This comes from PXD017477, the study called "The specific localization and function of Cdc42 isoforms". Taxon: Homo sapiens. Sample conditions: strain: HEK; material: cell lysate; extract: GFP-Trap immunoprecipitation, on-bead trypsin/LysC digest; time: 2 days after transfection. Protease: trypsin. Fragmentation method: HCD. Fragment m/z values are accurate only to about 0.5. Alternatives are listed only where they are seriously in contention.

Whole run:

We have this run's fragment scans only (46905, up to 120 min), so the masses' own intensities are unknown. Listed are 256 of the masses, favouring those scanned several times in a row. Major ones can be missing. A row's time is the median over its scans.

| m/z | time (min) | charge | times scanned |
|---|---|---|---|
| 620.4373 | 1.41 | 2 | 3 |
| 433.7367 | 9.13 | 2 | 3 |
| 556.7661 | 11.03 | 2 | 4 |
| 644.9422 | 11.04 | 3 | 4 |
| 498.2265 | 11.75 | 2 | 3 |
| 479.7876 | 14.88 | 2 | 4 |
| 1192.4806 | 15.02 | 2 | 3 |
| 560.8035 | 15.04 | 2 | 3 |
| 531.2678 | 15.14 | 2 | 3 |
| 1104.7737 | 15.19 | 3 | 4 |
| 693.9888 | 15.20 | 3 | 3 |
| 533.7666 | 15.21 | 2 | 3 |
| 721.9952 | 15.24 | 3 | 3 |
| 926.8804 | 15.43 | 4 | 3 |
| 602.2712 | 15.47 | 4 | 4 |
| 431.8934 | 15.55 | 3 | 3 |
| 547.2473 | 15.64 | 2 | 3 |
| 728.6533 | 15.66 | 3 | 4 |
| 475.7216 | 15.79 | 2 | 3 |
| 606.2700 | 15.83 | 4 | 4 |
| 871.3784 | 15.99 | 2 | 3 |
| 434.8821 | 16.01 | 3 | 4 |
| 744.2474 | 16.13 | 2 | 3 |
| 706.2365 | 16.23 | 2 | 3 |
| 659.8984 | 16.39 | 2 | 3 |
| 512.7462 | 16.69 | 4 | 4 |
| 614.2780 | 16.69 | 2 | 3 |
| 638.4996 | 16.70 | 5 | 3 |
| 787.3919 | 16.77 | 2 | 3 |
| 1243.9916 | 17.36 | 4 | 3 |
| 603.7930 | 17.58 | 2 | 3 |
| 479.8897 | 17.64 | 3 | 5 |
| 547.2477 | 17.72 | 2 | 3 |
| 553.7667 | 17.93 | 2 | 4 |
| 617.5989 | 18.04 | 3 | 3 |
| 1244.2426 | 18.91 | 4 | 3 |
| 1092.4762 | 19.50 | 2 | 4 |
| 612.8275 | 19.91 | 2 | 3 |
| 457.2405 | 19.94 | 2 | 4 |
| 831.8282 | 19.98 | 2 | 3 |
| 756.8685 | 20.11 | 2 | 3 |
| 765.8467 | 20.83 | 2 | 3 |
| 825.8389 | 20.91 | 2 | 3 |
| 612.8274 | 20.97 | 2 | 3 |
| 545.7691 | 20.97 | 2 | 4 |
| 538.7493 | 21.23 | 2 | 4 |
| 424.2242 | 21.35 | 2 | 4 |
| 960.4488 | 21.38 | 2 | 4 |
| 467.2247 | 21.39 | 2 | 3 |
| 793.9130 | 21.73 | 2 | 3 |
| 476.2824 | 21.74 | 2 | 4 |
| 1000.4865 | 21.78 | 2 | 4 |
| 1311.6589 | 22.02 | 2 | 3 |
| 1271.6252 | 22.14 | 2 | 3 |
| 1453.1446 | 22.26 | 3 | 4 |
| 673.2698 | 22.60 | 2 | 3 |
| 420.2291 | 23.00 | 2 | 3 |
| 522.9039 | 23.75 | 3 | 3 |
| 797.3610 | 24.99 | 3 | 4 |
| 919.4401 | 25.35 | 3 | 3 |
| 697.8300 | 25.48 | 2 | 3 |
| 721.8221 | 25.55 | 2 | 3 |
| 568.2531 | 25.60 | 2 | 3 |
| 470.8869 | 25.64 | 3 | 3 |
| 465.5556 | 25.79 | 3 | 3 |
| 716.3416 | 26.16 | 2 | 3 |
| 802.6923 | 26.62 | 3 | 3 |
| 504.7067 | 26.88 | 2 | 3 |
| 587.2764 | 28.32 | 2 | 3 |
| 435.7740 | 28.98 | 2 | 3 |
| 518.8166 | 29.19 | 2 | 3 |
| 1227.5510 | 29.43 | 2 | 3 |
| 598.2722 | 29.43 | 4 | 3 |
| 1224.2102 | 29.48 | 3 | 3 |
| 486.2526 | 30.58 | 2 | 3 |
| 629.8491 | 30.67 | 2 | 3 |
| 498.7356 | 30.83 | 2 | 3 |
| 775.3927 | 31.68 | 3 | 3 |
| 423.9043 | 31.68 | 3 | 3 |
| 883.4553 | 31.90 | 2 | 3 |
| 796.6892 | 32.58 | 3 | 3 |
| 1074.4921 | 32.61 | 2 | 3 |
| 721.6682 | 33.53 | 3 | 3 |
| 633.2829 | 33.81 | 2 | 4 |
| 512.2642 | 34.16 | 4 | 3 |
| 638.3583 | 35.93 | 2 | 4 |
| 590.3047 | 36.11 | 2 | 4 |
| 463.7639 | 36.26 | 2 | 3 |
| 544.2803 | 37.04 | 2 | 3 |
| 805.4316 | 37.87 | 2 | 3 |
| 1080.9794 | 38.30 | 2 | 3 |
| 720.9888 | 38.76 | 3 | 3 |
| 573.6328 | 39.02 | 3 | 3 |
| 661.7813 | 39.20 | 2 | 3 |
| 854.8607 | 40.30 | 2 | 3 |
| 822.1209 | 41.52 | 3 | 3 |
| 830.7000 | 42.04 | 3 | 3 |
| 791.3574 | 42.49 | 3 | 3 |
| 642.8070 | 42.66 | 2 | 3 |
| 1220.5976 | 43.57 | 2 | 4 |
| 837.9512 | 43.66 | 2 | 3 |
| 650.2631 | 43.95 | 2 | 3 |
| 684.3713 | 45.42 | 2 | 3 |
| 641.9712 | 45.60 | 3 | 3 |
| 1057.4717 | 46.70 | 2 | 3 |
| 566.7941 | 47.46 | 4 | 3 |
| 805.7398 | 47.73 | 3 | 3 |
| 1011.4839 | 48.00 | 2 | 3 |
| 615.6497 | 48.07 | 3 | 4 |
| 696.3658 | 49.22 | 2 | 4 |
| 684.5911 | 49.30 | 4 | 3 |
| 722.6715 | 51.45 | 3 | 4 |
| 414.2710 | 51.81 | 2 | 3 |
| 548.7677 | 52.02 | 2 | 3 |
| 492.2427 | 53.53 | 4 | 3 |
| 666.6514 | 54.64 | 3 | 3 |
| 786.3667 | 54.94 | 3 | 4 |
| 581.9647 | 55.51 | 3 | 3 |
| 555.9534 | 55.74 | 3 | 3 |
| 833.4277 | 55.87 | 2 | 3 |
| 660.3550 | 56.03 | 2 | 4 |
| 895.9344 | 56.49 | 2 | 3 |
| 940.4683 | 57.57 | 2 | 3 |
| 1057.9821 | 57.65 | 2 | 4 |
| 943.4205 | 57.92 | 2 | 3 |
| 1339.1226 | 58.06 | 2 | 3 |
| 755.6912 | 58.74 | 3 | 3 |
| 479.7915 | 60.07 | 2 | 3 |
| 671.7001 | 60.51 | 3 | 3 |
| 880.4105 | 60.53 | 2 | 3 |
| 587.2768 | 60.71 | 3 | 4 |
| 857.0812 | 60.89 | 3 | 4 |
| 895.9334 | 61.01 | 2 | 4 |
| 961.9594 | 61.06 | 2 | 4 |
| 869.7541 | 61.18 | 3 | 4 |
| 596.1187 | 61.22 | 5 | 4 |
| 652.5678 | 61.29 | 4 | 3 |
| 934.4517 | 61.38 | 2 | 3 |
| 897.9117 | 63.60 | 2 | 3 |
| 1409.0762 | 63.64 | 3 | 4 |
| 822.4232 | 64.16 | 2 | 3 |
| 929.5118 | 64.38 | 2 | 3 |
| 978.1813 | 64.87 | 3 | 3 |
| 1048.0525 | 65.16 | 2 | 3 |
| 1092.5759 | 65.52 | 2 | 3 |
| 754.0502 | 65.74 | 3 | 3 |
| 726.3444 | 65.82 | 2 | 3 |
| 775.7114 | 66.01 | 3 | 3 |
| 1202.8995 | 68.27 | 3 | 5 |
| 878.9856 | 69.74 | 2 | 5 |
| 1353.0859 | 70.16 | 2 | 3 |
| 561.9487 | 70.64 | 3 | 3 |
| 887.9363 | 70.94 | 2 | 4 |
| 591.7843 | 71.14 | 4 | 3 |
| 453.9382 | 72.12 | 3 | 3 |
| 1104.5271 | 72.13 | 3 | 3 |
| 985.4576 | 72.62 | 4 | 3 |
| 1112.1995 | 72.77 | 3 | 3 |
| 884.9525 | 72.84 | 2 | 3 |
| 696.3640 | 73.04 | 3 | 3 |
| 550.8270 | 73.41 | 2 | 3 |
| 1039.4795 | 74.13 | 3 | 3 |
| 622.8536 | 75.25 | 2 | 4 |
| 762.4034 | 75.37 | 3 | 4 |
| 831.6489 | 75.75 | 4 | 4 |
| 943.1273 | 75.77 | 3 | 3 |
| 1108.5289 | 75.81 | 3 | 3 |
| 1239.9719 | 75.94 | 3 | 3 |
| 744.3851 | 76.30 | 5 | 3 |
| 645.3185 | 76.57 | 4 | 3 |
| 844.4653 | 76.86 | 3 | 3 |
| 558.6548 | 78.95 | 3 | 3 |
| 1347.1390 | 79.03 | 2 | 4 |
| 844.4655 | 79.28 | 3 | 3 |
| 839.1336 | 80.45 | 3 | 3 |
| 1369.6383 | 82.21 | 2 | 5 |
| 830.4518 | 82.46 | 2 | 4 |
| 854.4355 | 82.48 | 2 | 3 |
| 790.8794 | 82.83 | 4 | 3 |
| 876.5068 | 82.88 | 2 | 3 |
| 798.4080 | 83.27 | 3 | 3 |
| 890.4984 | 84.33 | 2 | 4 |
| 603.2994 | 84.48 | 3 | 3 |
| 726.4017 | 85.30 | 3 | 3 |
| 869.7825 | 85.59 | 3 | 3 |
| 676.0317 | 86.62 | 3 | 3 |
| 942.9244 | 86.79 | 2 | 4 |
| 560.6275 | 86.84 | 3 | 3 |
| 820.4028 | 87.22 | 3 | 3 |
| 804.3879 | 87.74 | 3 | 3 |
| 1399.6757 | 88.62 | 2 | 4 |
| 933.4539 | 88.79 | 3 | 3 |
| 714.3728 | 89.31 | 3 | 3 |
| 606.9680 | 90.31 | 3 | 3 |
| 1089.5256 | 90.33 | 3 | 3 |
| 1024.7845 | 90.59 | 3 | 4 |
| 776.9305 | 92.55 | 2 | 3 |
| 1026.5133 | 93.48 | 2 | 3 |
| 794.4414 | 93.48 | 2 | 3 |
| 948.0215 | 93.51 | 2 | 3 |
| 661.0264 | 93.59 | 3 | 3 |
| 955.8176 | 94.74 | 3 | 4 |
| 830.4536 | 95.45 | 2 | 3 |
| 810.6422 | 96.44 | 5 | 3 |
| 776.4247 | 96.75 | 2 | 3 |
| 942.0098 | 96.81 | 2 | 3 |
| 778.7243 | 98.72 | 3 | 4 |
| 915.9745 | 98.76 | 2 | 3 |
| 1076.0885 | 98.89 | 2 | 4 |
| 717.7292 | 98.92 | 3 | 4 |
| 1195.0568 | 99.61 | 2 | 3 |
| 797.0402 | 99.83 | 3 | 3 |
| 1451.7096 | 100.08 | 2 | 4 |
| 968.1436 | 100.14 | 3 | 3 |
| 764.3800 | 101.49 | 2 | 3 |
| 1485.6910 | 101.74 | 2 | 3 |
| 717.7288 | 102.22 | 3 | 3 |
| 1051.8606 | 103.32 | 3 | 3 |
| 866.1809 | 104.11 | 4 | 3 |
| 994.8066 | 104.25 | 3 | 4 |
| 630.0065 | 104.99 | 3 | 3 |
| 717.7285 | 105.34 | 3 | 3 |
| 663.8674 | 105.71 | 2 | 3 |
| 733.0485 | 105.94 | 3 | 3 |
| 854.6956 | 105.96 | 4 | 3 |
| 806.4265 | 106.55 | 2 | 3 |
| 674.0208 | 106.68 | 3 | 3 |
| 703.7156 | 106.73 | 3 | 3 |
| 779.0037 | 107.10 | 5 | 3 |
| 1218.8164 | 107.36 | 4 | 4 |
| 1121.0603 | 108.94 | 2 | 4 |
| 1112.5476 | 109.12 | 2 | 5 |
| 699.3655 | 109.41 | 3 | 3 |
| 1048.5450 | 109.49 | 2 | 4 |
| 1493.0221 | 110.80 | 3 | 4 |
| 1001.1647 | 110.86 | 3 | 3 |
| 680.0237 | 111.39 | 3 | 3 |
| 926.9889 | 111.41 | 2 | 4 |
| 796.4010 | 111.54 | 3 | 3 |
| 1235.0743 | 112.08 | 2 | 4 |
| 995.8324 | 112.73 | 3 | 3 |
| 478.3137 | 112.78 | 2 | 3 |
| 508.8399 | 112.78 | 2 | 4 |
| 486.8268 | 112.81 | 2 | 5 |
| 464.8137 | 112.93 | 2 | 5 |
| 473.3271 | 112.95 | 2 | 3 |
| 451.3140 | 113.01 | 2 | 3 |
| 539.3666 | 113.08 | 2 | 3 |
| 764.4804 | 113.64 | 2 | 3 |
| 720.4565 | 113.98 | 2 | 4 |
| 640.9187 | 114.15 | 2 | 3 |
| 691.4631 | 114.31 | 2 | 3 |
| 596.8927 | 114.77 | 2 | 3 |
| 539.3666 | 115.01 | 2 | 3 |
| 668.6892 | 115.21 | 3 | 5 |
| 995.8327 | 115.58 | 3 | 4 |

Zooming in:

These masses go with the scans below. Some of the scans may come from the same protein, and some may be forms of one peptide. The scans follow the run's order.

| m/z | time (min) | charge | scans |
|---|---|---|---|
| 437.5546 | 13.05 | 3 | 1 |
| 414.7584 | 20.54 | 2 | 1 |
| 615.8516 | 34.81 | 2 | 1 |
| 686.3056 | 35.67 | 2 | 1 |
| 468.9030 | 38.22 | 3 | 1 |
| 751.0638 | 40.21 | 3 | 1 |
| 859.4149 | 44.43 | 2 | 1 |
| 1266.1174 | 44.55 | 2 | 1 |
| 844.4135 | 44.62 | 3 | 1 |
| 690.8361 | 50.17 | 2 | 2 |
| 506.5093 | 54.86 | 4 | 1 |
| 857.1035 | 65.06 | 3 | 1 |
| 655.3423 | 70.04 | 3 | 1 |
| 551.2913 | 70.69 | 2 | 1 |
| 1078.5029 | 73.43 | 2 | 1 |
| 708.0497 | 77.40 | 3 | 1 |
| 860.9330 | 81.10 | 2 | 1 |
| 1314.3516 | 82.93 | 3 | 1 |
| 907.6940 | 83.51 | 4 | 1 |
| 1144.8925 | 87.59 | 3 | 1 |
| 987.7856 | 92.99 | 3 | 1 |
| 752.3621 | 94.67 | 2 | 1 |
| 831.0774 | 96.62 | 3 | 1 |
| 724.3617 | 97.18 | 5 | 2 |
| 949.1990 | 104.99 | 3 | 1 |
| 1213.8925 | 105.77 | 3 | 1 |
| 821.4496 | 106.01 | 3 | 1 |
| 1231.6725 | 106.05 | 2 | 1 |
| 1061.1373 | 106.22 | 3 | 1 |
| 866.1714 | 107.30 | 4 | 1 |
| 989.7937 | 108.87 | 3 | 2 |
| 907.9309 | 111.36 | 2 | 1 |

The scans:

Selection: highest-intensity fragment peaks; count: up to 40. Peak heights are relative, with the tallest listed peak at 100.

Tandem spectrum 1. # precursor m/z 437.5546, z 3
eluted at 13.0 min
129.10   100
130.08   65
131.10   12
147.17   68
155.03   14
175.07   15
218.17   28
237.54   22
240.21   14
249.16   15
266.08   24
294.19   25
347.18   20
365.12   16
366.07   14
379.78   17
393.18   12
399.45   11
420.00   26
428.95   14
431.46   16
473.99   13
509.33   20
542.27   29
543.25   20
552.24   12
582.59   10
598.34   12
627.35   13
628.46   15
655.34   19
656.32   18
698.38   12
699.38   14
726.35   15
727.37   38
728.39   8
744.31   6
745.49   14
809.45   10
Likeliest peptide: HQVHEKEEFK
Match confidence: firm
Identified fragments: 129.10: y1-H2O | 147.17: y1 | 249.16: b2-NH3 | 266.08: b2 | 294.19: y2 | 347.18: b3-H2O | 365.12: b3 | 473.99: y7++ | 509.33: b8++ | 552.24: y4 | 809.45: y6

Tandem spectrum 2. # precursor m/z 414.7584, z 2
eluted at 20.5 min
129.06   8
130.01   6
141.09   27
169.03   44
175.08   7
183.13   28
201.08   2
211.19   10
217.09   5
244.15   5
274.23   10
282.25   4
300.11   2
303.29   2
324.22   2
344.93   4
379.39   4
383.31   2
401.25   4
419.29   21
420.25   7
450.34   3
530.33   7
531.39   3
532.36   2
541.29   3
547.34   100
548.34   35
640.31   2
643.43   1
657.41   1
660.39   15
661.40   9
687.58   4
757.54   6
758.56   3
Likeliest peptide: APIPFRK
Match confidence: firm
Identified fragments: 129.06: y1-H2O | 141.09: a2 | 169.03: b2 | 274.23: y4++ | 282.25: b3 | 303.29: y2 | 450.34: y3 | 530.33: y4-NH3 | 531.39: y4-NH3 isotope | 547.34: y4 | 548.34: y4 isotope | 643.43: y5-NH3 | 660.39: y5 | 757.54: y6 | 758.56: y6 isotope

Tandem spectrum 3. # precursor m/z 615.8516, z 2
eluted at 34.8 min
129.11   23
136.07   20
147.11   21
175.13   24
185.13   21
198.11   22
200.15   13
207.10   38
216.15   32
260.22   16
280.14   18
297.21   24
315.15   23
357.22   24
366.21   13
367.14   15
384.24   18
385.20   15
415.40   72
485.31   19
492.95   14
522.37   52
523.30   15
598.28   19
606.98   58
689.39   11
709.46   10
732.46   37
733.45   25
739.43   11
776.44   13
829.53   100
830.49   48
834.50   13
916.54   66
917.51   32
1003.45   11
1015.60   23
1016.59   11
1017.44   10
Likeliest peptide: QSVSPPIPHLR
Match confidence: firm
Identified fragments: 175.13: y1 | 198.11: b2-H2O | 216.15: b2 | 297.21: b3-H2O | 315.15: b3 | 384.24: b4-H2O | 415.40: y7++ | 522.37: y4 | 523.30: y4 isotope | 606.98: parent-H2O++ | 709.46: b7 | 732.46: y6 | 829.53: y7 | 830.49: y7 isotope | 916.54: y8 | 917.51: y8 isotope | 1015.60: y9 | 1016.59: y9 isotope

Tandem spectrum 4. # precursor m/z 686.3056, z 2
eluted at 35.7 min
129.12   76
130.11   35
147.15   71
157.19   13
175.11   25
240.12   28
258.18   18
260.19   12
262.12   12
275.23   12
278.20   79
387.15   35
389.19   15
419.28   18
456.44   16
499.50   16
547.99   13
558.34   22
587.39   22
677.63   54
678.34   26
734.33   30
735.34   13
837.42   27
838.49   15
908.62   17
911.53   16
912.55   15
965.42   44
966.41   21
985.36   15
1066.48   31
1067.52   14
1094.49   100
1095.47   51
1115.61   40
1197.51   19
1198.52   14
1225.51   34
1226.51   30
Likeliest peptide: RDDLSFCQEMK
Match confidence: good
Identified fragments: 129.12: a1 | 147.15: y1 | 260.19: y2-H2O | 278.20: y2 | 387.15: b3 | 389.19: y3-H2O | 419.28: b7++ | 547.99: b9++ | 587.39: b5 | 677.63: parent-H2O++ | 734.33: b6 | 735.34: b6 isotope | 837.42: b7 | 838.49: b7 isotope | 965.42: b8 | 966.41: b8 isotope | 985.36: y8 | 1094.49: b9 | 1095.47: b9 isotope | 1197.51: y10-H2O or a10 | 1225.51: b10 | 1226.51: b10 isotope

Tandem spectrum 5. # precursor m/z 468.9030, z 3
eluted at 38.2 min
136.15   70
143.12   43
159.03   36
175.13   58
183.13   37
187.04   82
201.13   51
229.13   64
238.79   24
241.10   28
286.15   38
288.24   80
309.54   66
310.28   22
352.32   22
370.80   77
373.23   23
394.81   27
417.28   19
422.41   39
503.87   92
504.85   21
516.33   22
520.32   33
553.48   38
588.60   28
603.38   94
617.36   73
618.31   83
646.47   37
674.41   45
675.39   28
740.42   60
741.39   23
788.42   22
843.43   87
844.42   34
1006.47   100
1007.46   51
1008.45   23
Likeliest peptide: IDAVYCHSVELR
Match confidence: good
Identified fragments: 136.15: Imm-Y | 175.13: y1 | 201.13: a2 | 229.13: b2 | 288.24: y2 | 370.80: y6++ | 417.28: y3 | 422.41: y7++ | 503.87: y8++ | 516.33: y4 | 553.48: y9++ | 588.60: y10++ | 603.38: y5 | 646.47: y11++ | 740.42: y6 | 741.39: y6 isotope | 843.43: y7 | 844.42: y7 isotope | 1006.47: y8 | 1007.46: y8 isotope

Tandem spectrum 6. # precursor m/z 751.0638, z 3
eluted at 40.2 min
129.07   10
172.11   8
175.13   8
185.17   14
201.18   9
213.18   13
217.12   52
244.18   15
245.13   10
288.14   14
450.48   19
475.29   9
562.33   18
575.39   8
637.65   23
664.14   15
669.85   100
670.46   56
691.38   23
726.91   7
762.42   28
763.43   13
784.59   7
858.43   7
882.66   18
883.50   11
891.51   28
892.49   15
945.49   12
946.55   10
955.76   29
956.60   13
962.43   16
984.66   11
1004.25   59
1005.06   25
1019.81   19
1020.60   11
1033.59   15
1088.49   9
Likeliest peptide: MIPPGIHFLHYSSVDKANPK
Match confidence: good
Identified fragments: 129.07: y1-H2O | 217.12: a2 | 244.18: y2 | 637.65: y17+++ | 669.85: y18+++ | 670.46: b18+++ | 858.43: y8 | 945.49: y9 | 955.76: y17++ | 1004.25: y18++

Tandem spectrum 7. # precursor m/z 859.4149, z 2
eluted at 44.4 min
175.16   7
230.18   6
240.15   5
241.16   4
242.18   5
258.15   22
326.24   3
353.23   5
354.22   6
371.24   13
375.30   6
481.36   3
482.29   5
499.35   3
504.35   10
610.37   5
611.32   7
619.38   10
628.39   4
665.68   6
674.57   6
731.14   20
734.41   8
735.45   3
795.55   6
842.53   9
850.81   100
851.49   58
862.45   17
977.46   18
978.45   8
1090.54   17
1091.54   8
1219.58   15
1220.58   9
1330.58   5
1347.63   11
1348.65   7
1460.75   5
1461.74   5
Likeliest peptide: KELQKSDYMEYAGR
Match confidence: good
Identified fragments: 175.16: y1 | 230.18: a2 | 240.15: b2-H2O | 258.15: b2 | 353.23: b3-H2O | 354.22: b3-NH3 | 371.24: b3 | 481.36: b4-H2O | 482.29: b4-NH3 | 499.35: b4 | 610.37: b5-NH3 | 674.57: y11++ | 731.14: y12++ | 795.55: y13++ | 850.81: parent-H2O++ | 1219.58: y10 | 1220.58: y10 isotope | 1330.58: y11-NH3 | 1347.63: y11 | 1348.65: y11 isotope | 1460.75: y12 | 1461.74: y12 isotope

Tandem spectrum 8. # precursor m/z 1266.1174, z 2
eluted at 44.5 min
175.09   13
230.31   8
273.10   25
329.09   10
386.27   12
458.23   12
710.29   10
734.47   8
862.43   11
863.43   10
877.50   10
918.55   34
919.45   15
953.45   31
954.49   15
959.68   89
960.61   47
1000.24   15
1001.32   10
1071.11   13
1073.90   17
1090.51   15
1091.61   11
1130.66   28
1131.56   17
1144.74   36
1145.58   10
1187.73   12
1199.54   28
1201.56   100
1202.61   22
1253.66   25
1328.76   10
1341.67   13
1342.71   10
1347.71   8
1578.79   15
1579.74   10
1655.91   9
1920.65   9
Likeliest peptide: SNAIFGMGVLAEHGGHPAQEHFPK
Match confidence: good
Identified fragments: 273.10: b3 | 386.27: b4 | 877.50: b9 or y16++ | 953.45: y8 | 954.49: y8 isotope | 1000.24: y19++ | 1071.11: b21++ | 1073.90: y20++ | 1090.51: y9 | 1091.61: y9 isotope | 1144.74: b22++ | 1341.67: y12 | 1342.71: y12 isotope | 1578.79: b16 | 1579.74: b16 isotope

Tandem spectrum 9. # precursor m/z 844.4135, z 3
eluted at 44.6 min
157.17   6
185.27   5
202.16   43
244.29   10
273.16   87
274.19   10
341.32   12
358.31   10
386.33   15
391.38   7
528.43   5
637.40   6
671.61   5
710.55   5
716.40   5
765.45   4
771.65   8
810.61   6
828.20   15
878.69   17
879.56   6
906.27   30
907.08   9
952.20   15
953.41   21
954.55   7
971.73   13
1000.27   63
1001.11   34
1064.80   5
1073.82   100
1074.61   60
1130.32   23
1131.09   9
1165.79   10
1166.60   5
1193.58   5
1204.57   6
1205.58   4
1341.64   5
The same neutral mass as scan 8, in a different charge state and at about the same time. Recurring here: scan 8's b3, b4, y8, y12, y19++ and y20++.
Likeliest peptide: SNAIFGMGVLAEHGGHPAQEHFPK
Match confidence: firm
Identified fragments: 202.16: b2 | 244.29: y2 | 273.16: b3 | 358.31: a4 | 386.33: b4 | 391.38: y3 | 528.43: y4 | 671.61: y12++ | 716.40: y20+++ | 771.65: y14++ | 828.20: y15++ | 906.27: y17++ | 953.41: y8 | 954.55: y8 isotope | 971.73: y18++ | 1000.27: y19++ | 1064.80: y20-H2O++ | 1073.82: y20++ | 1130.32: y21++ | 1165.79: y22++ | 1204.57: y11 | 1205.58: y11 isotope | 1341.64: y12

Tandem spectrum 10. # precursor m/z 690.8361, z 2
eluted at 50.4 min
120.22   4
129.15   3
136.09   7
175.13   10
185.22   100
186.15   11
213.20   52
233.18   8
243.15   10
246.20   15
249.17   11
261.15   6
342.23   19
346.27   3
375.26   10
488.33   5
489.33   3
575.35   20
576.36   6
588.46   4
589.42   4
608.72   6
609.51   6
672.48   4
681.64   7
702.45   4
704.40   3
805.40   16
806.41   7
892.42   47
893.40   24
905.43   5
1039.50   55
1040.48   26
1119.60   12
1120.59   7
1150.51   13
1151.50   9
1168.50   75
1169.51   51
Likeliest peptide: SMENLQSCISLR
Match confidence: good
Identified fragments: 175.13: y1 | 375.26: y3 | 488.33: y4 | 575.35: b5 | 576.36: b5 isotope | 893.40: b8

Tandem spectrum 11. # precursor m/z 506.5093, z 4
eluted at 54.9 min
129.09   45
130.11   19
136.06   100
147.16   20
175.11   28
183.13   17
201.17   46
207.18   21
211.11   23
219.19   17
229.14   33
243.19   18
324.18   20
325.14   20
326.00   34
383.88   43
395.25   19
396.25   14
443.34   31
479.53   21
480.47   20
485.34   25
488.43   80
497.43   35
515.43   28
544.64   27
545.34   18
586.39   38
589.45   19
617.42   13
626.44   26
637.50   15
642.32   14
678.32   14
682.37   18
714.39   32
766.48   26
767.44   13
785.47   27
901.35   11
Likeliest peptide: AMREENGLKYIEEAIEK
Match confidence: good
Identified fragments: 129.09: y1-H2O | 136.06: Imm-Y | 147.16: y1 | 175.11: a2 | 488.43: b4 | 515.43: b9++ | 589.45: y5 | 617.42: b5 | 626.44: b16+++ | 901.35: b8

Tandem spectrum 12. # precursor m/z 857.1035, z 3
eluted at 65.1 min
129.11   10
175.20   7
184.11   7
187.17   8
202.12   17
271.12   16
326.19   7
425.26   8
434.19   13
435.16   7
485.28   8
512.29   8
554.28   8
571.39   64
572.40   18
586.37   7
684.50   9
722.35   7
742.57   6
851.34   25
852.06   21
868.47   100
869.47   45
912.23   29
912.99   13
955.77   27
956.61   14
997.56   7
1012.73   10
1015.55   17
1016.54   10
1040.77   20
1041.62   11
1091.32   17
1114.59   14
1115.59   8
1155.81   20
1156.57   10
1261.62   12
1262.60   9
Likeliest peptide: QMETGLSPEIVHFNLYPQPGRR
Match confidence: good
Identified fragments: 175.20: y1 | 485.28: y4 | 742.57: y12++ | 851.34: parent-H2O+++ | 912.23: y15++ | 955.77: y16++ | 1040.77: y18++ | 1091.32: y19++ | 1155.81: y20++

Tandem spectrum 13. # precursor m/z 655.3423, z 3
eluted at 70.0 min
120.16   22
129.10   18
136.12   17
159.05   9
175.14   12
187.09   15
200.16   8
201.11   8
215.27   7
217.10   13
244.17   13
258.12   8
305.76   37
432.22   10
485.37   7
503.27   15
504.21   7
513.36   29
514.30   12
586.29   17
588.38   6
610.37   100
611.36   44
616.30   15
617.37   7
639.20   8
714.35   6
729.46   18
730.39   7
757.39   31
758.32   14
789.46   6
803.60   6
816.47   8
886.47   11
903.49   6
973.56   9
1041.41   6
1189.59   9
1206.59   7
Likeliest peptide: FFHAIISSSSEFPPQLR as its M+1 isotope
Match confidence: firm
Identified fragments: 120.16: Imm-F | 175.14: y1 | 217.10: b3++ | 305.76: y5++ | 432.22: b3 | 485.37: b4-H2O | 503.27: b4 | 513.36: y4 | 514.30: y4 isotope | 588.38: a5 | 610.37: y5 | 611.36: y5 isotope | 616.30: b5 | 617.37: b5 isotope | 729.46: b6 | 730.39: b6 isotope | 757.39: y6 | 758.32: y6 isotope | 816.47: b7 | 886.47: y7 | 903.49: b8 | 973.56: y8 | 1206.59: b11

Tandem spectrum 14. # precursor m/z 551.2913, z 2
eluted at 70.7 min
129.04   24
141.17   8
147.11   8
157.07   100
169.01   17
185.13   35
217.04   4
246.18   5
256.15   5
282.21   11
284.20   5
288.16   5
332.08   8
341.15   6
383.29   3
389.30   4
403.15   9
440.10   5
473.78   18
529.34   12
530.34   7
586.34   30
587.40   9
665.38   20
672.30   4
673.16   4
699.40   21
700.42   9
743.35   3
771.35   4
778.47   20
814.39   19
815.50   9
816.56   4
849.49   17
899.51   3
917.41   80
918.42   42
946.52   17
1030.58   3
Likeliest peptide: ALCDLGPWVK
Match confidence: good
Identified fragments: 129.04: y1-H2O | 147.11: y1 | 157.07: a2 | 185.13: b2 | 246.18: y2 | 288.16: b3 | 403.15: b4 | 529.34: y4 | 586.34: y5 | 587.40: y5 isotope | 699.40: y6 | 700.42: y6 isotope | 814.39: y7 | 815.50: y7 isotope | 899.51: y8-H2O | 917.41: y8 | 918.42: y8 isotope | 1030.58: y9

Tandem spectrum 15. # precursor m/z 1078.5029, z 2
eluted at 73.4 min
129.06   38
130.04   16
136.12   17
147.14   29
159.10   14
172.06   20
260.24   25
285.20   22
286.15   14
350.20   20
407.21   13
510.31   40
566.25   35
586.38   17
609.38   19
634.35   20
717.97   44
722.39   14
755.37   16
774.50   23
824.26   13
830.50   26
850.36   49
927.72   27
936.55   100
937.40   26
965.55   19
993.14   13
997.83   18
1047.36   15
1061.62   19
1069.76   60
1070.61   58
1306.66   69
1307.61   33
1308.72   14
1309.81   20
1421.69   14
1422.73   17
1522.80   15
Likeliest peptide: NGLPDHTDPEDNEIVCFLK
Match confidence: good
Identified fragments: 129.06: y1-H2O | 147.14: y1 | 172.06: b2 | 260.24: y2 | 285.20: b3 | 407.21: y3 | 510.31: y4 | 609.38: y5 | 634.35: b6 | 717.97: b13++ | 722.39: y6 | 774.50: b14++ | 830.50: y14++ | 850.36: b8 | 936.55: y16++ | 965.55: y8 | 993.14: y17++ | 1069.76: parent-H2O++ | 1306.66: y11 | 1307.61: y11 isotope | 1421.69: y12 | 1522.80: y13

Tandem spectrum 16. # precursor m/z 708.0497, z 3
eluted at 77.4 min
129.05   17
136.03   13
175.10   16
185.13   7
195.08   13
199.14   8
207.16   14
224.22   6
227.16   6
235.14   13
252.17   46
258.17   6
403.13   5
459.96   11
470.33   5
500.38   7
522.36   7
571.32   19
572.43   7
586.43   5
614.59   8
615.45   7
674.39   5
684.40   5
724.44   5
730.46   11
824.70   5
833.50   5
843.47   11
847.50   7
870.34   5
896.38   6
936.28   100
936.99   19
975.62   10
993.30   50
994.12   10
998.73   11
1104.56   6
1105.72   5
Likeliest peptide: HNPARPVFVEGPFSLWLR
Match confidence: good
Identified fragments: 175.10: y1 | 224.22: a2 | 235.14: b2-NH3 | 252.17: b2 | 403.13: b4-NH3 | 459.96: y7++ | 674.39: y5 | 843.47: y14-NH3++ or y14-H2O++ | 936.28: y16++ | 975.62: y8 | 993.30: y17++ | 1104.56: y9 | 1105.72: y9 isotope

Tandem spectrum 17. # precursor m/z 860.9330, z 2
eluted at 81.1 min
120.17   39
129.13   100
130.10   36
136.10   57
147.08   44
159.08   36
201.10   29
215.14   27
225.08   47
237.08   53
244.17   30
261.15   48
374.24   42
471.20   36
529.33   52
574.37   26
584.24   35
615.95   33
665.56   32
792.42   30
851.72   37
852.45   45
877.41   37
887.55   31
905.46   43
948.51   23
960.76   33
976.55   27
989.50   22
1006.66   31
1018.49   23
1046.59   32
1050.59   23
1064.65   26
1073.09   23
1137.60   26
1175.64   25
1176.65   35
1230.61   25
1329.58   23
Likeliest peptide: HSMDLSYALETVLNK
Match confidence: firm
Identified fragments: 129.13: y1-H2O | 136.10: Imm-Y | 147.08: y1 | 225.08: b2 | 244.17: y2-NH3 | 261.15: y2 | 374.24: y3 | 471.20: b4 | 574.37: y5 | 584.24: b5 | 792.42: y14++ | 851.72: parent-H2O++ | 887.55: y8 | 905.46: b8 | 1018.49: b9 | 1050.59: y9 | 1137.60: y10 | 1230.61: b11-H2O | 1329.58: b12-H2O

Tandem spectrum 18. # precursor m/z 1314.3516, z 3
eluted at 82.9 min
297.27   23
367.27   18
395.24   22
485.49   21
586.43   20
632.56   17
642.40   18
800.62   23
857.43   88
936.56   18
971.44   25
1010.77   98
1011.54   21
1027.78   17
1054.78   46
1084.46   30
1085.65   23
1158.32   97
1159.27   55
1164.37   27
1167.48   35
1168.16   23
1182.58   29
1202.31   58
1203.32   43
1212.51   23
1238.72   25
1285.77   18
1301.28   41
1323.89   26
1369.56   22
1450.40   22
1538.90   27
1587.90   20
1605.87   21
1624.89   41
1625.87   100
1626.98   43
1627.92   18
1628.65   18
Likeliest peptide: AAQALSVQDKGLGGLQPAQSPPLSPEDSLGAVGPASLEQR as its M+1 isotope
Match confidence: fair
Runners-up: AAQ(+0.98)ALSVQDKGLGGLQPAQSPPLSPEDSLGAVGPASLEQR (speculative); AAQALSVQDKGLGGLQ(+0.98)PAQSPPLSPEDSLGAVGPASLEQR (speculative)
Deamidation and a 13C precursor both add about 1 Da.
Identified fragments, assuming the first: 632.56: y5 | 800.62: y7 | 857.43: y8 | 1010.77: y20++ | 1027.78: y10 | 1084.46: y11 | 1085.65: y11 isotope | 1158.32: b24++ | 1182.58: b12 | 1202.31: y24++ | 1625.87: y16 | 1626.98: y16 isotope

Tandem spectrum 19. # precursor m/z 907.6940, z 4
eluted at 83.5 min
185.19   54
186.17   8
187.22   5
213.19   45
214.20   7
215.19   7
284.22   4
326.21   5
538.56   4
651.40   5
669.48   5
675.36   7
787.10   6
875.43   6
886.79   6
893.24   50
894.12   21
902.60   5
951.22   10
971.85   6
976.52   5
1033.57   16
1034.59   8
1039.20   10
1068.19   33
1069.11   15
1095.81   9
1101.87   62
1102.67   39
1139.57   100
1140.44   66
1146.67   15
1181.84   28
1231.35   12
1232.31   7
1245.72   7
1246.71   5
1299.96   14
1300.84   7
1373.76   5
Likeliest peptide: IVITSSDWQHVSFEVDPTRLEPSESLEENQR
Match confidence: good
Identified fragments: 185.19: a2 | 213.19: b2 | 326.21: b3 | 675.36: y5 | 875.43: y7 | 893.24: y15++ | 902.60: b8 | 1039.20: y26+++ | 1068.19: y27+++ | 1095.81: y28-H2O+++ | 1101.87: y28+++ | 1139.57: y29+++ or a10 | 1181.84: y20++ | 1231.35: y21++ | 1299.96: y22++

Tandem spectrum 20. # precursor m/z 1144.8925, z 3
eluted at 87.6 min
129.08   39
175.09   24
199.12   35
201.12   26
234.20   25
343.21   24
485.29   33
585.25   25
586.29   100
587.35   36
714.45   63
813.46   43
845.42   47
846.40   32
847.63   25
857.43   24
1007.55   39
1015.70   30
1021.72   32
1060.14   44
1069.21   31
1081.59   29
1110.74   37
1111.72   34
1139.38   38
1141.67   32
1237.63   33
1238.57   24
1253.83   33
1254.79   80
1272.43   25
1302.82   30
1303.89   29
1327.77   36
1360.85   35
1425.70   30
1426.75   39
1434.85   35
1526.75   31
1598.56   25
Likeliest peptide: LLDENKDSLINFKEFVTGMSGMYHGDLTEK as its M+1 isotope
Match confidence: good
Identified fragments: 129.08: y1-H2O | 199.12: a2 | 585.25: b5 | 813.46: y15++ | 1015.70: y18++ | 1069.21: y28+++ | 1141.67: b10 or b20++ | 1237.63: y11 | 1238.57: y11 isotope | 1302.82: y23++ | 1425.70: y13 | 1526.75: y14

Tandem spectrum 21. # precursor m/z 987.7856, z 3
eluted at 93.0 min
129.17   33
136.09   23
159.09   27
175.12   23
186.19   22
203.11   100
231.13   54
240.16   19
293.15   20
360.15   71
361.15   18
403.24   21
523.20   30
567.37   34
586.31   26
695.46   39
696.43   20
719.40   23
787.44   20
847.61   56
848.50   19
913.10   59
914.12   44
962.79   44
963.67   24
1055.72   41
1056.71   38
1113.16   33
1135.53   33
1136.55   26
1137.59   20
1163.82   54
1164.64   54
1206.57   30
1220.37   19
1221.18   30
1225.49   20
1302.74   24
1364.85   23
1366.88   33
Likeliest peptide: MVEYLTDWVMGTSNQAADDDVKCLTR
Match confidence: good
Identified fragments: 136.09: Imm-Y | 159.09: Imm-W | 175.12: y1 | 203.11: a2 | 231.13: b2 | 360.15: b3 | 361.15: b3 isotope | 523.20: b4 | 719.40: y6 | 847.61: y16++ | 913.10: y17++ | 962.79: y18++ | 1055.72: y19++ | 1113.16: y20++ | 1135.53: y10 | 1136.55: y10 isotope | 1163.82: y21++ | 1206.57: y11 | 1220.37: y22++

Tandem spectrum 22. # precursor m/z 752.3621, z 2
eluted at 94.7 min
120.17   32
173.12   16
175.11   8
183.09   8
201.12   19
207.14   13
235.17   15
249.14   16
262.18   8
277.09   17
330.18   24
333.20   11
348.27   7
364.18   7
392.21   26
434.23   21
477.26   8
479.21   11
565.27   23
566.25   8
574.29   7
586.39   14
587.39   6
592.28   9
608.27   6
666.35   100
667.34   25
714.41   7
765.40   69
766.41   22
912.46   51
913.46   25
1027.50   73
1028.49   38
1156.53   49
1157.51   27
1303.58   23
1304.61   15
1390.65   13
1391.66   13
Likeliest peptide: LSFEDFVTMTASR
Match confidence: firm
Identified fragments: 120.17: Imm-F | 173.12: a2 | 175.11: y1 | 183.09: b2-H2O | 201.12: b2 | 262.18: y2 | 330.18: b3-H2O | 333.20: y3 | 348.27: b3 | 434.23: y4 | 477.26: b4 | 565.27: y5 | 566.25: y5 isotope | 574.29: b5-H2O | 592.28: b5 | 666.35: y6 | 667.34: y6 isotope | 765.40: y7 | 766.41: y7 isotope | 912.46: y8 | 913.46: y8 isotope | 1027.50: y9 | 1028.49: y9 isotope | 1156.53: y10 | 1157.51: y10 isotope | 1303.58: y11 | 1304.61: y11 isotope | 1390.65: y12 | 1391.66: y12 isotope

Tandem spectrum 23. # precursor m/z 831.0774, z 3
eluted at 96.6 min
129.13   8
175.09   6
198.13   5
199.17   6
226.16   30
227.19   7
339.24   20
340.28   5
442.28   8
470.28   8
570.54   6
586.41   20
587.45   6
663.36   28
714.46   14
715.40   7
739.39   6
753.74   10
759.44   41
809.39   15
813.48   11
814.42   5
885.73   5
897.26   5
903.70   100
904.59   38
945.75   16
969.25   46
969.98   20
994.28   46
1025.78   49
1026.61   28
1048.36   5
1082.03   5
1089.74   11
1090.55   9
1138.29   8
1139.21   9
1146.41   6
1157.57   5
Likeliest peptide: LCPQLMPMLEEALRSESPYQR
Match confidence: good
Identified fragments: 175.09: y1 | 199.17: b2-H2O | 442.28: b4 | 759.44: y19+++ | 813.48: b14++ | 897.26: b8-NH3 | 903.70: y15++ | 969.25: y16++ | 1025.78: y17++ | 1089.74: y18++ | 1138.29: y19++

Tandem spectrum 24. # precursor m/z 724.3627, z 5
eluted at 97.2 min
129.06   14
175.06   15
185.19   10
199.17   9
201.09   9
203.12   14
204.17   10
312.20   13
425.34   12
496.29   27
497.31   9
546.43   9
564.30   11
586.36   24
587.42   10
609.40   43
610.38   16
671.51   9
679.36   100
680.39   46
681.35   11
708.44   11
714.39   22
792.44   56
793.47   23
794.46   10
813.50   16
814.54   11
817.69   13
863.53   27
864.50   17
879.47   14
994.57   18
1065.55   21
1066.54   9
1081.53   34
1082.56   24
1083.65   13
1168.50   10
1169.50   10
Likeliest peptide: RFFLDIASDCPTSDAVNHSLSFISDGNVLALHR
Match confidence: good
Identified fragments: 129.06: a1 | 175.06: y1 | 312.20: y2 | 425.34: y3 | 496.29: y4 | 497.31: y4 isotope | 564.30: b4 | 609.40: y5 | 610.38: y5 isotope | 671.51: y12++ | 679.36: b5 | 680.39: b5 isotope | 708.44: y6 | 792.44: b6 | 793.47: b6 isotope | 817.69: y23+++ | 863.53: b7 | 864.50: b7 isotope | 879.47: y8 | 994.57: y9 | 1065.55: b9 | 1066.54: b9 isotope | 1081.53: y10 | 1082.56: y10 isotope | 1168.50: b10

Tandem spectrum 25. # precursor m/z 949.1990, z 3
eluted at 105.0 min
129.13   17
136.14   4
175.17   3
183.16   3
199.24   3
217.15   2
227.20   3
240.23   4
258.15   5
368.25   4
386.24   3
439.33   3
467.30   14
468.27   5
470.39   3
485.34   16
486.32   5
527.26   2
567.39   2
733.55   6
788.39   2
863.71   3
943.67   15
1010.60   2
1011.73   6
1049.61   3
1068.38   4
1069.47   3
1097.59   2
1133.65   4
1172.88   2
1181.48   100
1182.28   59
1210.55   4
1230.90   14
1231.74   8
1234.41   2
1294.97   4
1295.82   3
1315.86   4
Likeliest peptide: EQKVPEILQLSDALRDNILPELGVR
Match confidence: good
Identified fragments: 175.17: y1 | 240.23: b2-H2O | 258.15: b2 | 368.25: b3-H2O | 386.24: b3 | 467.30: b4-H2O | 485.34: b4 | 486.32: b4 isotope | 733.55: y13++ | 863.71: y23+++ | 943.67: parent-H2O+++ | 1010.60: y9 | 1011.73: y18++ | 1068.38: y19++ | 1181.48: y21++ | 1230.90: y22++ | 1294.97: y23++

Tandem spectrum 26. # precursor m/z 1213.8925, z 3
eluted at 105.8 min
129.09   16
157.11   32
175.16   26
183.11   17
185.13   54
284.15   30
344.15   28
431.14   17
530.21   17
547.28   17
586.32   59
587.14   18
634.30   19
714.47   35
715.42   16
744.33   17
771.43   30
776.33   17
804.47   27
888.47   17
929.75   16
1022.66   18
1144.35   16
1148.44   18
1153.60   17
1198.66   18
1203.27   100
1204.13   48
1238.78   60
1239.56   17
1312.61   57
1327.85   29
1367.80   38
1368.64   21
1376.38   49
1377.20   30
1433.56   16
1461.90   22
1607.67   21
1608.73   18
Likeliest peptide: AIVEDCSGIQFAPYTWSYPEIDKDFESSGLDR as its M+1 isotope
Match confidence: fair
Identified fragments: 157.11: a2 or y1-H2O | 175.16: y1 | 185.13: b2 | 284.15: b3 | 530.21: y5-NH3 | 547.28: y5 | 634.30: y6 | 804.47: y14++ | 888.47: b9 | 929.75: y16++ | 1022.66: y17++ | 1153.60: y10 | 1203.27: y20++ | 1238.78: y21++ | 1376.38: y23++ | 1607.67: y14 | 1608.73: y14 isotope

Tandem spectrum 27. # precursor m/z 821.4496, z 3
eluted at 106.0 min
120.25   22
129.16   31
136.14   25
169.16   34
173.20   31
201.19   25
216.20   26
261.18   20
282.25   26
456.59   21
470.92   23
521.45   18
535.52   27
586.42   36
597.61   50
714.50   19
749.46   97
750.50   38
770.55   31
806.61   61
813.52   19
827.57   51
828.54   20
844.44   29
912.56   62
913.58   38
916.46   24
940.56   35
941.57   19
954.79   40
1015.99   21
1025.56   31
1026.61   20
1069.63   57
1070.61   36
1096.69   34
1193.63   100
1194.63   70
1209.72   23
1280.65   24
Likeliest peptide: TNVKDLVGLELSPALYPMLFNK
Match confidence: firm
Identified fragments: 120.25: Imm-F | 129.16: y1-H2O | 136.14: Imm-Y | 216.20: b2 | 261.18: y2 | 470.92: b9++ | 521.45: y4 | 535.52: b10++ | 597.61: y10++ | 749.46: y6 | 750.50: y6 isotope | 770.55: b7 | 827.57: b8 | 828.54: b8 isotope | 912.56: y7 | 913.58: y7 isotope | 940.56: b9 | 941.57: b9 isotope | 1025.56: y8 | 1026.61: y8 isotope | 1069.63: b10 | 1070.61: b10 isotope | 1096.69: y9 | 1193.63: y10 | 1194.63: y10 isotope | 1280.65: y11

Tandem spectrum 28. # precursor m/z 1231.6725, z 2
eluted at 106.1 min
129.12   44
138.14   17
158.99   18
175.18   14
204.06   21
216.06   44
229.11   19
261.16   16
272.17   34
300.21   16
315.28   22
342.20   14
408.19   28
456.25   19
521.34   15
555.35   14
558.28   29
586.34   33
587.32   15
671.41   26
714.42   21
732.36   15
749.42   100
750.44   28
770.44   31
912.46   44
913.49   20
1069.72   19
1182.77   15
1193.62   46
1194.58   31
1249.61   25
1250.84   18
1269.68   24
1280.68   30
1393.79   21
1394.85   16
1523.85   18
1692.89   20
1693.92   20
Same neutral mass as scan 27, in a different charge state and at about the same time. The peaks in common include that scan's b7, b10, y2, y4, y6, y7, y10 and y11.
Likeliest peptide: TNVKDLVGLELSPALYPMLFNK
Match confidence: firm
Identified fragments: 129.12: y1-H2O | 216.06: b2 | 261.16: y2 | 315.28: b3 | 408.19: y3 | 521.34: y4 | 558.28: b5 | 671.41: b6 | 732.36: y6-NH3 | 749.42: y6 | 750.44: y6 isotope | 770.44: b7 | 912.46: y7 | 913.49: y7 isotope | 1069.72: b10 | 1182.77: b11 | 1193.62: y10 | 1194.58: y10 isotope | 1269.68: b12 | 1280.68: y11 | 1393.79: y12 | 1394.85: y12 isotope | 1692.89: y15 | 1693.92: y15 isotope

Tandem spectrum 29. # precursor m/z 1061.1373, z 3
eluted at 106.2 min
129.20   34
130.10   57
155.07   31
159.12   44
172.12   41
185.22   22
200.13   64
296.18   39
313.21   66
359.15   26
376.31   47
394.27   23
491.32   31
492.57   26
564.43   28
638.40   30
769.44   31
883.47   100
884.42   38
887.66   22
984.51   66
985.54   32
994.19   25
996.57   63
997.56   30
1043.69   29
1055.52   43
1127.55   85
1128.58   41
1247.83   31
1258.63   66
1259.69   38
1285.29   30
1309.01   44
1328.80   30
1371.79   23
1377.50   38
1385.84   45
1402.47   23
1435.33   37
Likeliest peptide: QALVNCNWSSFND[-18.0106]ETCLM[+15.9949]MINMFDKTK
Match confidence: speculative
Runners-up: QALVNCNWSSFNDE[-18.0106]TCLM[+15.9949]MINMFDKTK (speculative); QALVNCNWSS[-18.0106]FNDETCLM[+15.9949]MINMFDKTK (speculative); QALVNCNWS[-18.0106]SFNDETCLM[+15.9949]MINMFDKTK (speculative)
Positional isomers that this scan does not fully resolve.
Identified fragments, assuming the first: 129.20: y1-H2O | 130.10: y1-NH3 | 159.12: Imm-W | 172.12: a2 | 200.13: b2 | 296.18: b3-NH3 | 313.21: b3 | 359.15: y3-NH3 | 376.31: y3 | 394.27: b4-H2O | 491.32: y4 | 564.43: y9++ | 638.40: y5 | 769.44: y6 | 883.47: y7 | 884.42: y7 isotope | 996.57: y8 | 997.56: y8 isotope | 1055.52: parent-H2O+++ | 1127.55: y9 | 1128.58: y9 isotope | 1328.80: y22++ | 1385.84: y23++ | 1435.33: y24++

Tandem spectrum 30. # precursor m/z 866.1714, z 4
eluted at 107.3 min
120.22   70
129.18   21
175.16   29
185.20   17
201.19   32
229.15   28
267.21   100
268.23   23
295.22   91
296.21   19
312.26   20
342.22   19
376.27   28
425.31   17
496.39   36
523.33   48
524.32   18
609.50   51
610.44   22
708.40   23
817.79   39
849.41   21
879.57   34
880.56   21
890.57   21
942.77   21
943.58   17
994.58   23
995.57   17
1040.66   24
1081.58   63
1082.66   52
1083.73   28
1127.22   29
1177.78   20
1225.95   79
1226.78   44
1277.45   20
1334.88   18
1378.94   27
Compared with scan 24, the neutral mass is about 156.12 Da lighter. The peaks in common include scan 24's y3, y4, y5, y6, y8, y9, y10 and y23+++. Moved by the same mass: scan 24's b5 to 523.33 (b4 here).
Likeliest peptide: FFLDIASDCPTSDAVNHSLSFISDGNVLALHR
Match confidence: good
Identified fragments: 120.22: Imm-F | 175.16: y1 | 267.21: a2 | 295.22: b2 | 312.26: y2 | 425.31: y3 | 496.39: y4 | 523.33: b4 | 524.32: b4 isotope | 609.50: y5 | 610.44: y5 isotope | 708.40: y6 | 817.79: y23+++ | 879.57: y8 | 880.56: y8 isotope | 994.58: y9 | 995.57: y9 isotope | 1081.58: y10 | 1082.66: y10 isotope | 1225.95: y23++ | 1277.45: y24++ | 1334.88: y25++

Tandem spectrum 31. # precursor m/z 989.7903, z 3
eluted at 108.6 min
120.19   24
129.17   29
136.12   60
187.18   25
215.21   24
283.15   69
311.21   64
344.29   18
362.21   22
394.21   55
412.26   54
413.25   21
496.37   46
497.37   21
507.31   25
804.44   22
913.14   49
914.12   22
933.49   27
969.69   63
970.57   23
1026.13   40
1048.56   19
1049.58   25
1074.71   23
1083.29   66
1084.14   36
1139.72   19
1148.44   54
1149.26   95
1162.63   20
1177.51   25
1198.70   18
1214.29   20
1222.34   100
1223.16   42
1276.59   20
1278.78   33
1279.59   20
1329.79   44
Likeliest peptide: YFTLFMNLLNDCSEVEDESAQTGGRK
Match confidence: good
Identified fragments: 120.19: Imm-F | 129.17: y1-H2O | 136.12: Imm-Y | 283.15: a2 | 311.21: b2 | 394.21: b3-H2O | 412.26: b3 | 413.25: b3 isotope | 507.31: b4-H2O | 804.44: y8 | 913.14: y17++ | 933.49: y9 | 969.69: y18++ | 1026.13: y19++ | 1048.56: y10 | 1083.29: y20++ | 1139.72: y21-H2O++ | 1148.44: y21++ | 1177.51: y11 | 1222.34: y22++ | 1276.59: y12 | 1278.78: y23++

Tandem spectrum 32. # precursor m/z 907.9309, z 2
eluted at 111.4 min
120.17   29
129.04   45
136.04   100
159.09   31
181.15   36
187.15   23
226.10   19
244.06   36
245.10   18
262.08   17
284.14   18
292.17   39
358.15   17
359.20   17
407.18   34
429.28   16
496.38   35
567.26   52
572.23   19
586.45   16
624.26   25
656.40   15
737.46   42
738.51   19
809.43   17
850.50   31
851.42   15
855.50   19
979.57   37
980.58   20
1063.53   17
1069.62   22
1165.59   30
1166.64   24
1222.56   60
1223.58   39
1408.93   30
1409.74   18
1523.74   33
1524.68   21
Likeliest peptide: YQDWGWEILQSFSR
Match confidence: firm
Identified fragments: 120.17: Imm-F | 159.09: Imm-W | 262.08: y2 | 292.17: b2 | 407.18: b3 | 496.38: y4 | 624.26: y5 | 737.46: y6 | 738.51: y6 isotope | 850.50: y7 | 851.42: y7 isotope | 979.57: y8 | 980.58: y8 isotope | 1165.59: y9 | 1166.64: y9 isotope | 1222.56: y10 | 1223.58: y10 isotope | 1408.93: y11 | 1409.74: y11 isotope | 1523.74: y12 | 1524.68: y12 isotope

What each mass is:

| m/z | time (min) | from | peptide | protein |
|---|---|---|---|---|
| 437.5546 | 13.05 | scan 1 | HQVHEKEEFK | NF1 |
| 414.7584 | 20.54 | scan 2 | APIPFRK | GAPVD1 |
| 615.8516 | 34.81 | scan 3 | QSVSPPIPHLR | TBC1D9B |
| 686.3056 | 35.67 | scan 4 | RDDLSFCQEMK | NF1 |
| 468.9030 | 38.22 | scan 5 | IDAVYCHSVELR | NF1 |
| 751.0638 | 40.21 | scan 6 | MIPPGIHFLHYSSVDKANPK | AAR2 |
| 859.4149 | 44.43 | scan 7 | KELQKSDYMEYAGR | ALG13 |
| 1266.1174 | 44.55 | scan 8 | SNAIFGMGVLAEHGGHPAQEHFPK | IPO4 |
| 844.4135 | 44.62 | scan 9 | SNAIFGMGVLAEHGGHPAQEHFPK | IPO4 |
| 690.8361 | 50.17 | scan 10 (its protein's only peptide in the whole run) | SMENLQSCISLR | LRRIQ3 (rests on one peptide) |
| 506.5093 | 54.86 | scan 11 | AMREENGLKYIEEAIEK | GLUL |
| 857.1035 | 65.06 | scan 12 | QMETGLSPEIVHFNLYPQPGRR | MAN1B1 |
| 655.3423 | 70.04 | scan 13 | FFHAIISSSSEFPPQLR as its M+1 isotope | NF1 |
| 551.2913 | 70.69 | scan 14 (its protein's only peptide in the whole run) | ALCDLGPWVK | VKORC1L1 (rests on one peptide) |
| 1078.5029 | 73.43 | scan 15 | NGLPDHTDPEDNEIVCFLK | GAPVD1 |
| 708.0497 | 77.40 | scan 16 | HNPARPVFVEGPFSLWLR | ECSIT |
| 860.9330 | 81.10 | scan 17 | HSMDLSYALETVLNK | AAR2 |
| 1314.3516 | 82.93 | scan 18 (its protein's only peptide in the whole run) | AAQALSVQDKGLGGLQPAQSPPLSPEDSLGAVGPASLEQR as its M+1 isotope (uncertain) | SLC19A1 (rests on one peptide) |
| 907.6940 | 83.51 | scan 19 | IVITSSDWQHVSFEVDPTRLEPSESLEENQR | NF1 |
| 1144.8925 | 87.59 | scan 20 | LLDENKDSLINFKEFVTGMSGMYHGDLTEK as its M+1 isotope | TBC1D9B |
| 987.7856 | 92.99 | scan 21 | MVEYLTDWVMGTSNQAADDDVKCLTR | NF1 |
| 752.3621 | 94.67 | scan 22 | LSFEDFVTMTASR | PEF1 |
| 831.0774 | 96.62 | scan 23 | LCPQLMPMLEEALRSESPYQR | IPO4 |
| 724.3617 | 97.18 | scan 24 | RFFLDIASDCPTSDAVNHSLSFISDGNVLALHR | NF1 |
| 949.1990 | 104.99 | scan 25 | EQKVPEILQLSDALRDNILPELGVR | CARS1 |
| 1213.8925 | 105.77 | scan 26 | AIVEDCSGIQFAPYTWSYPEIDKDFESSGLDR as its M+1 isotope (uncertain) | TBCC, if the peptide is right |
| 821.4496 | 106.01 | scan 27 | TNVKDLVGLELSPALYPMLFNK | NF1 |
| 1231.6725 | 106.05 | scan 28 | TNVKDLVGLELSPALYPMLFNK | NF1 |
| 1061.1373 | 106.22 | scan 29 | QALVNCNWSSFND[-18.0106]ETCLM[+15.9949]MINMFDKTK (only a guess) | PEF1, if the peptide is right |
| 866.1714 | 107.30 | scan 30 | FFLDIASDCPTSDAVNHSLSFISDGNVLALHR | NF1 |
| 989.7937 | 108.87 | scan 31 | YFTLFMNLLNDCSEVEDESAQTGGRK | NF1 |
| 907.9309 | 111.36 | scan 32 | YQDWGWEILQSFSR | MAN1B1 |

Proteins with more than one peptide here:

- Scans 1, 4, 5, 13, 19, 21, 24, 27, 28, 30 and 31: 10 peptides of Neurofibromin (NF1, P21359). These scans cover residues 429-440, 915-936, 1026-1036, 1041-1066, 1106-1131, 1307-1337, 1346-1362, 1477-1509 and 1576-1585 of its 2839 residues.
- Scans 2 and 15: 2 peptides of GTPase-activating protein and VPS9 domain-containing protein 1 (GAPVD1, Q14C86). These scans cover residues 989-995 and 1145-1163 of its 1478 residues.
- Scans 3 and 20: 2 peptides of TBC1 domain family member 9B (TBC1D9B, Q66K14). These scans cover residues 738-748 and 890-919 of its 1250 residues.
- Scans 6 and 17: 2 peptides of Protein AAR2 homolog (AAR2, Q9Y312). These scans cover residues 50-69 and 228-242 of its 384 residues.
- Scans 8, 9 and 23: 2 peptides of Importin-4 (IPO4, Q8TEX9). These scans cover residues 349-369 and 917-940 of its 1081 residues.
- Scans 12 and 32: 2 peptides of Endoplasmic reticulum mannosyl-oligosaccharide 1,2-alpha-mannosidase (MAN1B1, Q9UKM7). These scans cover residues 562-583 and 616-629 of its 699 residues.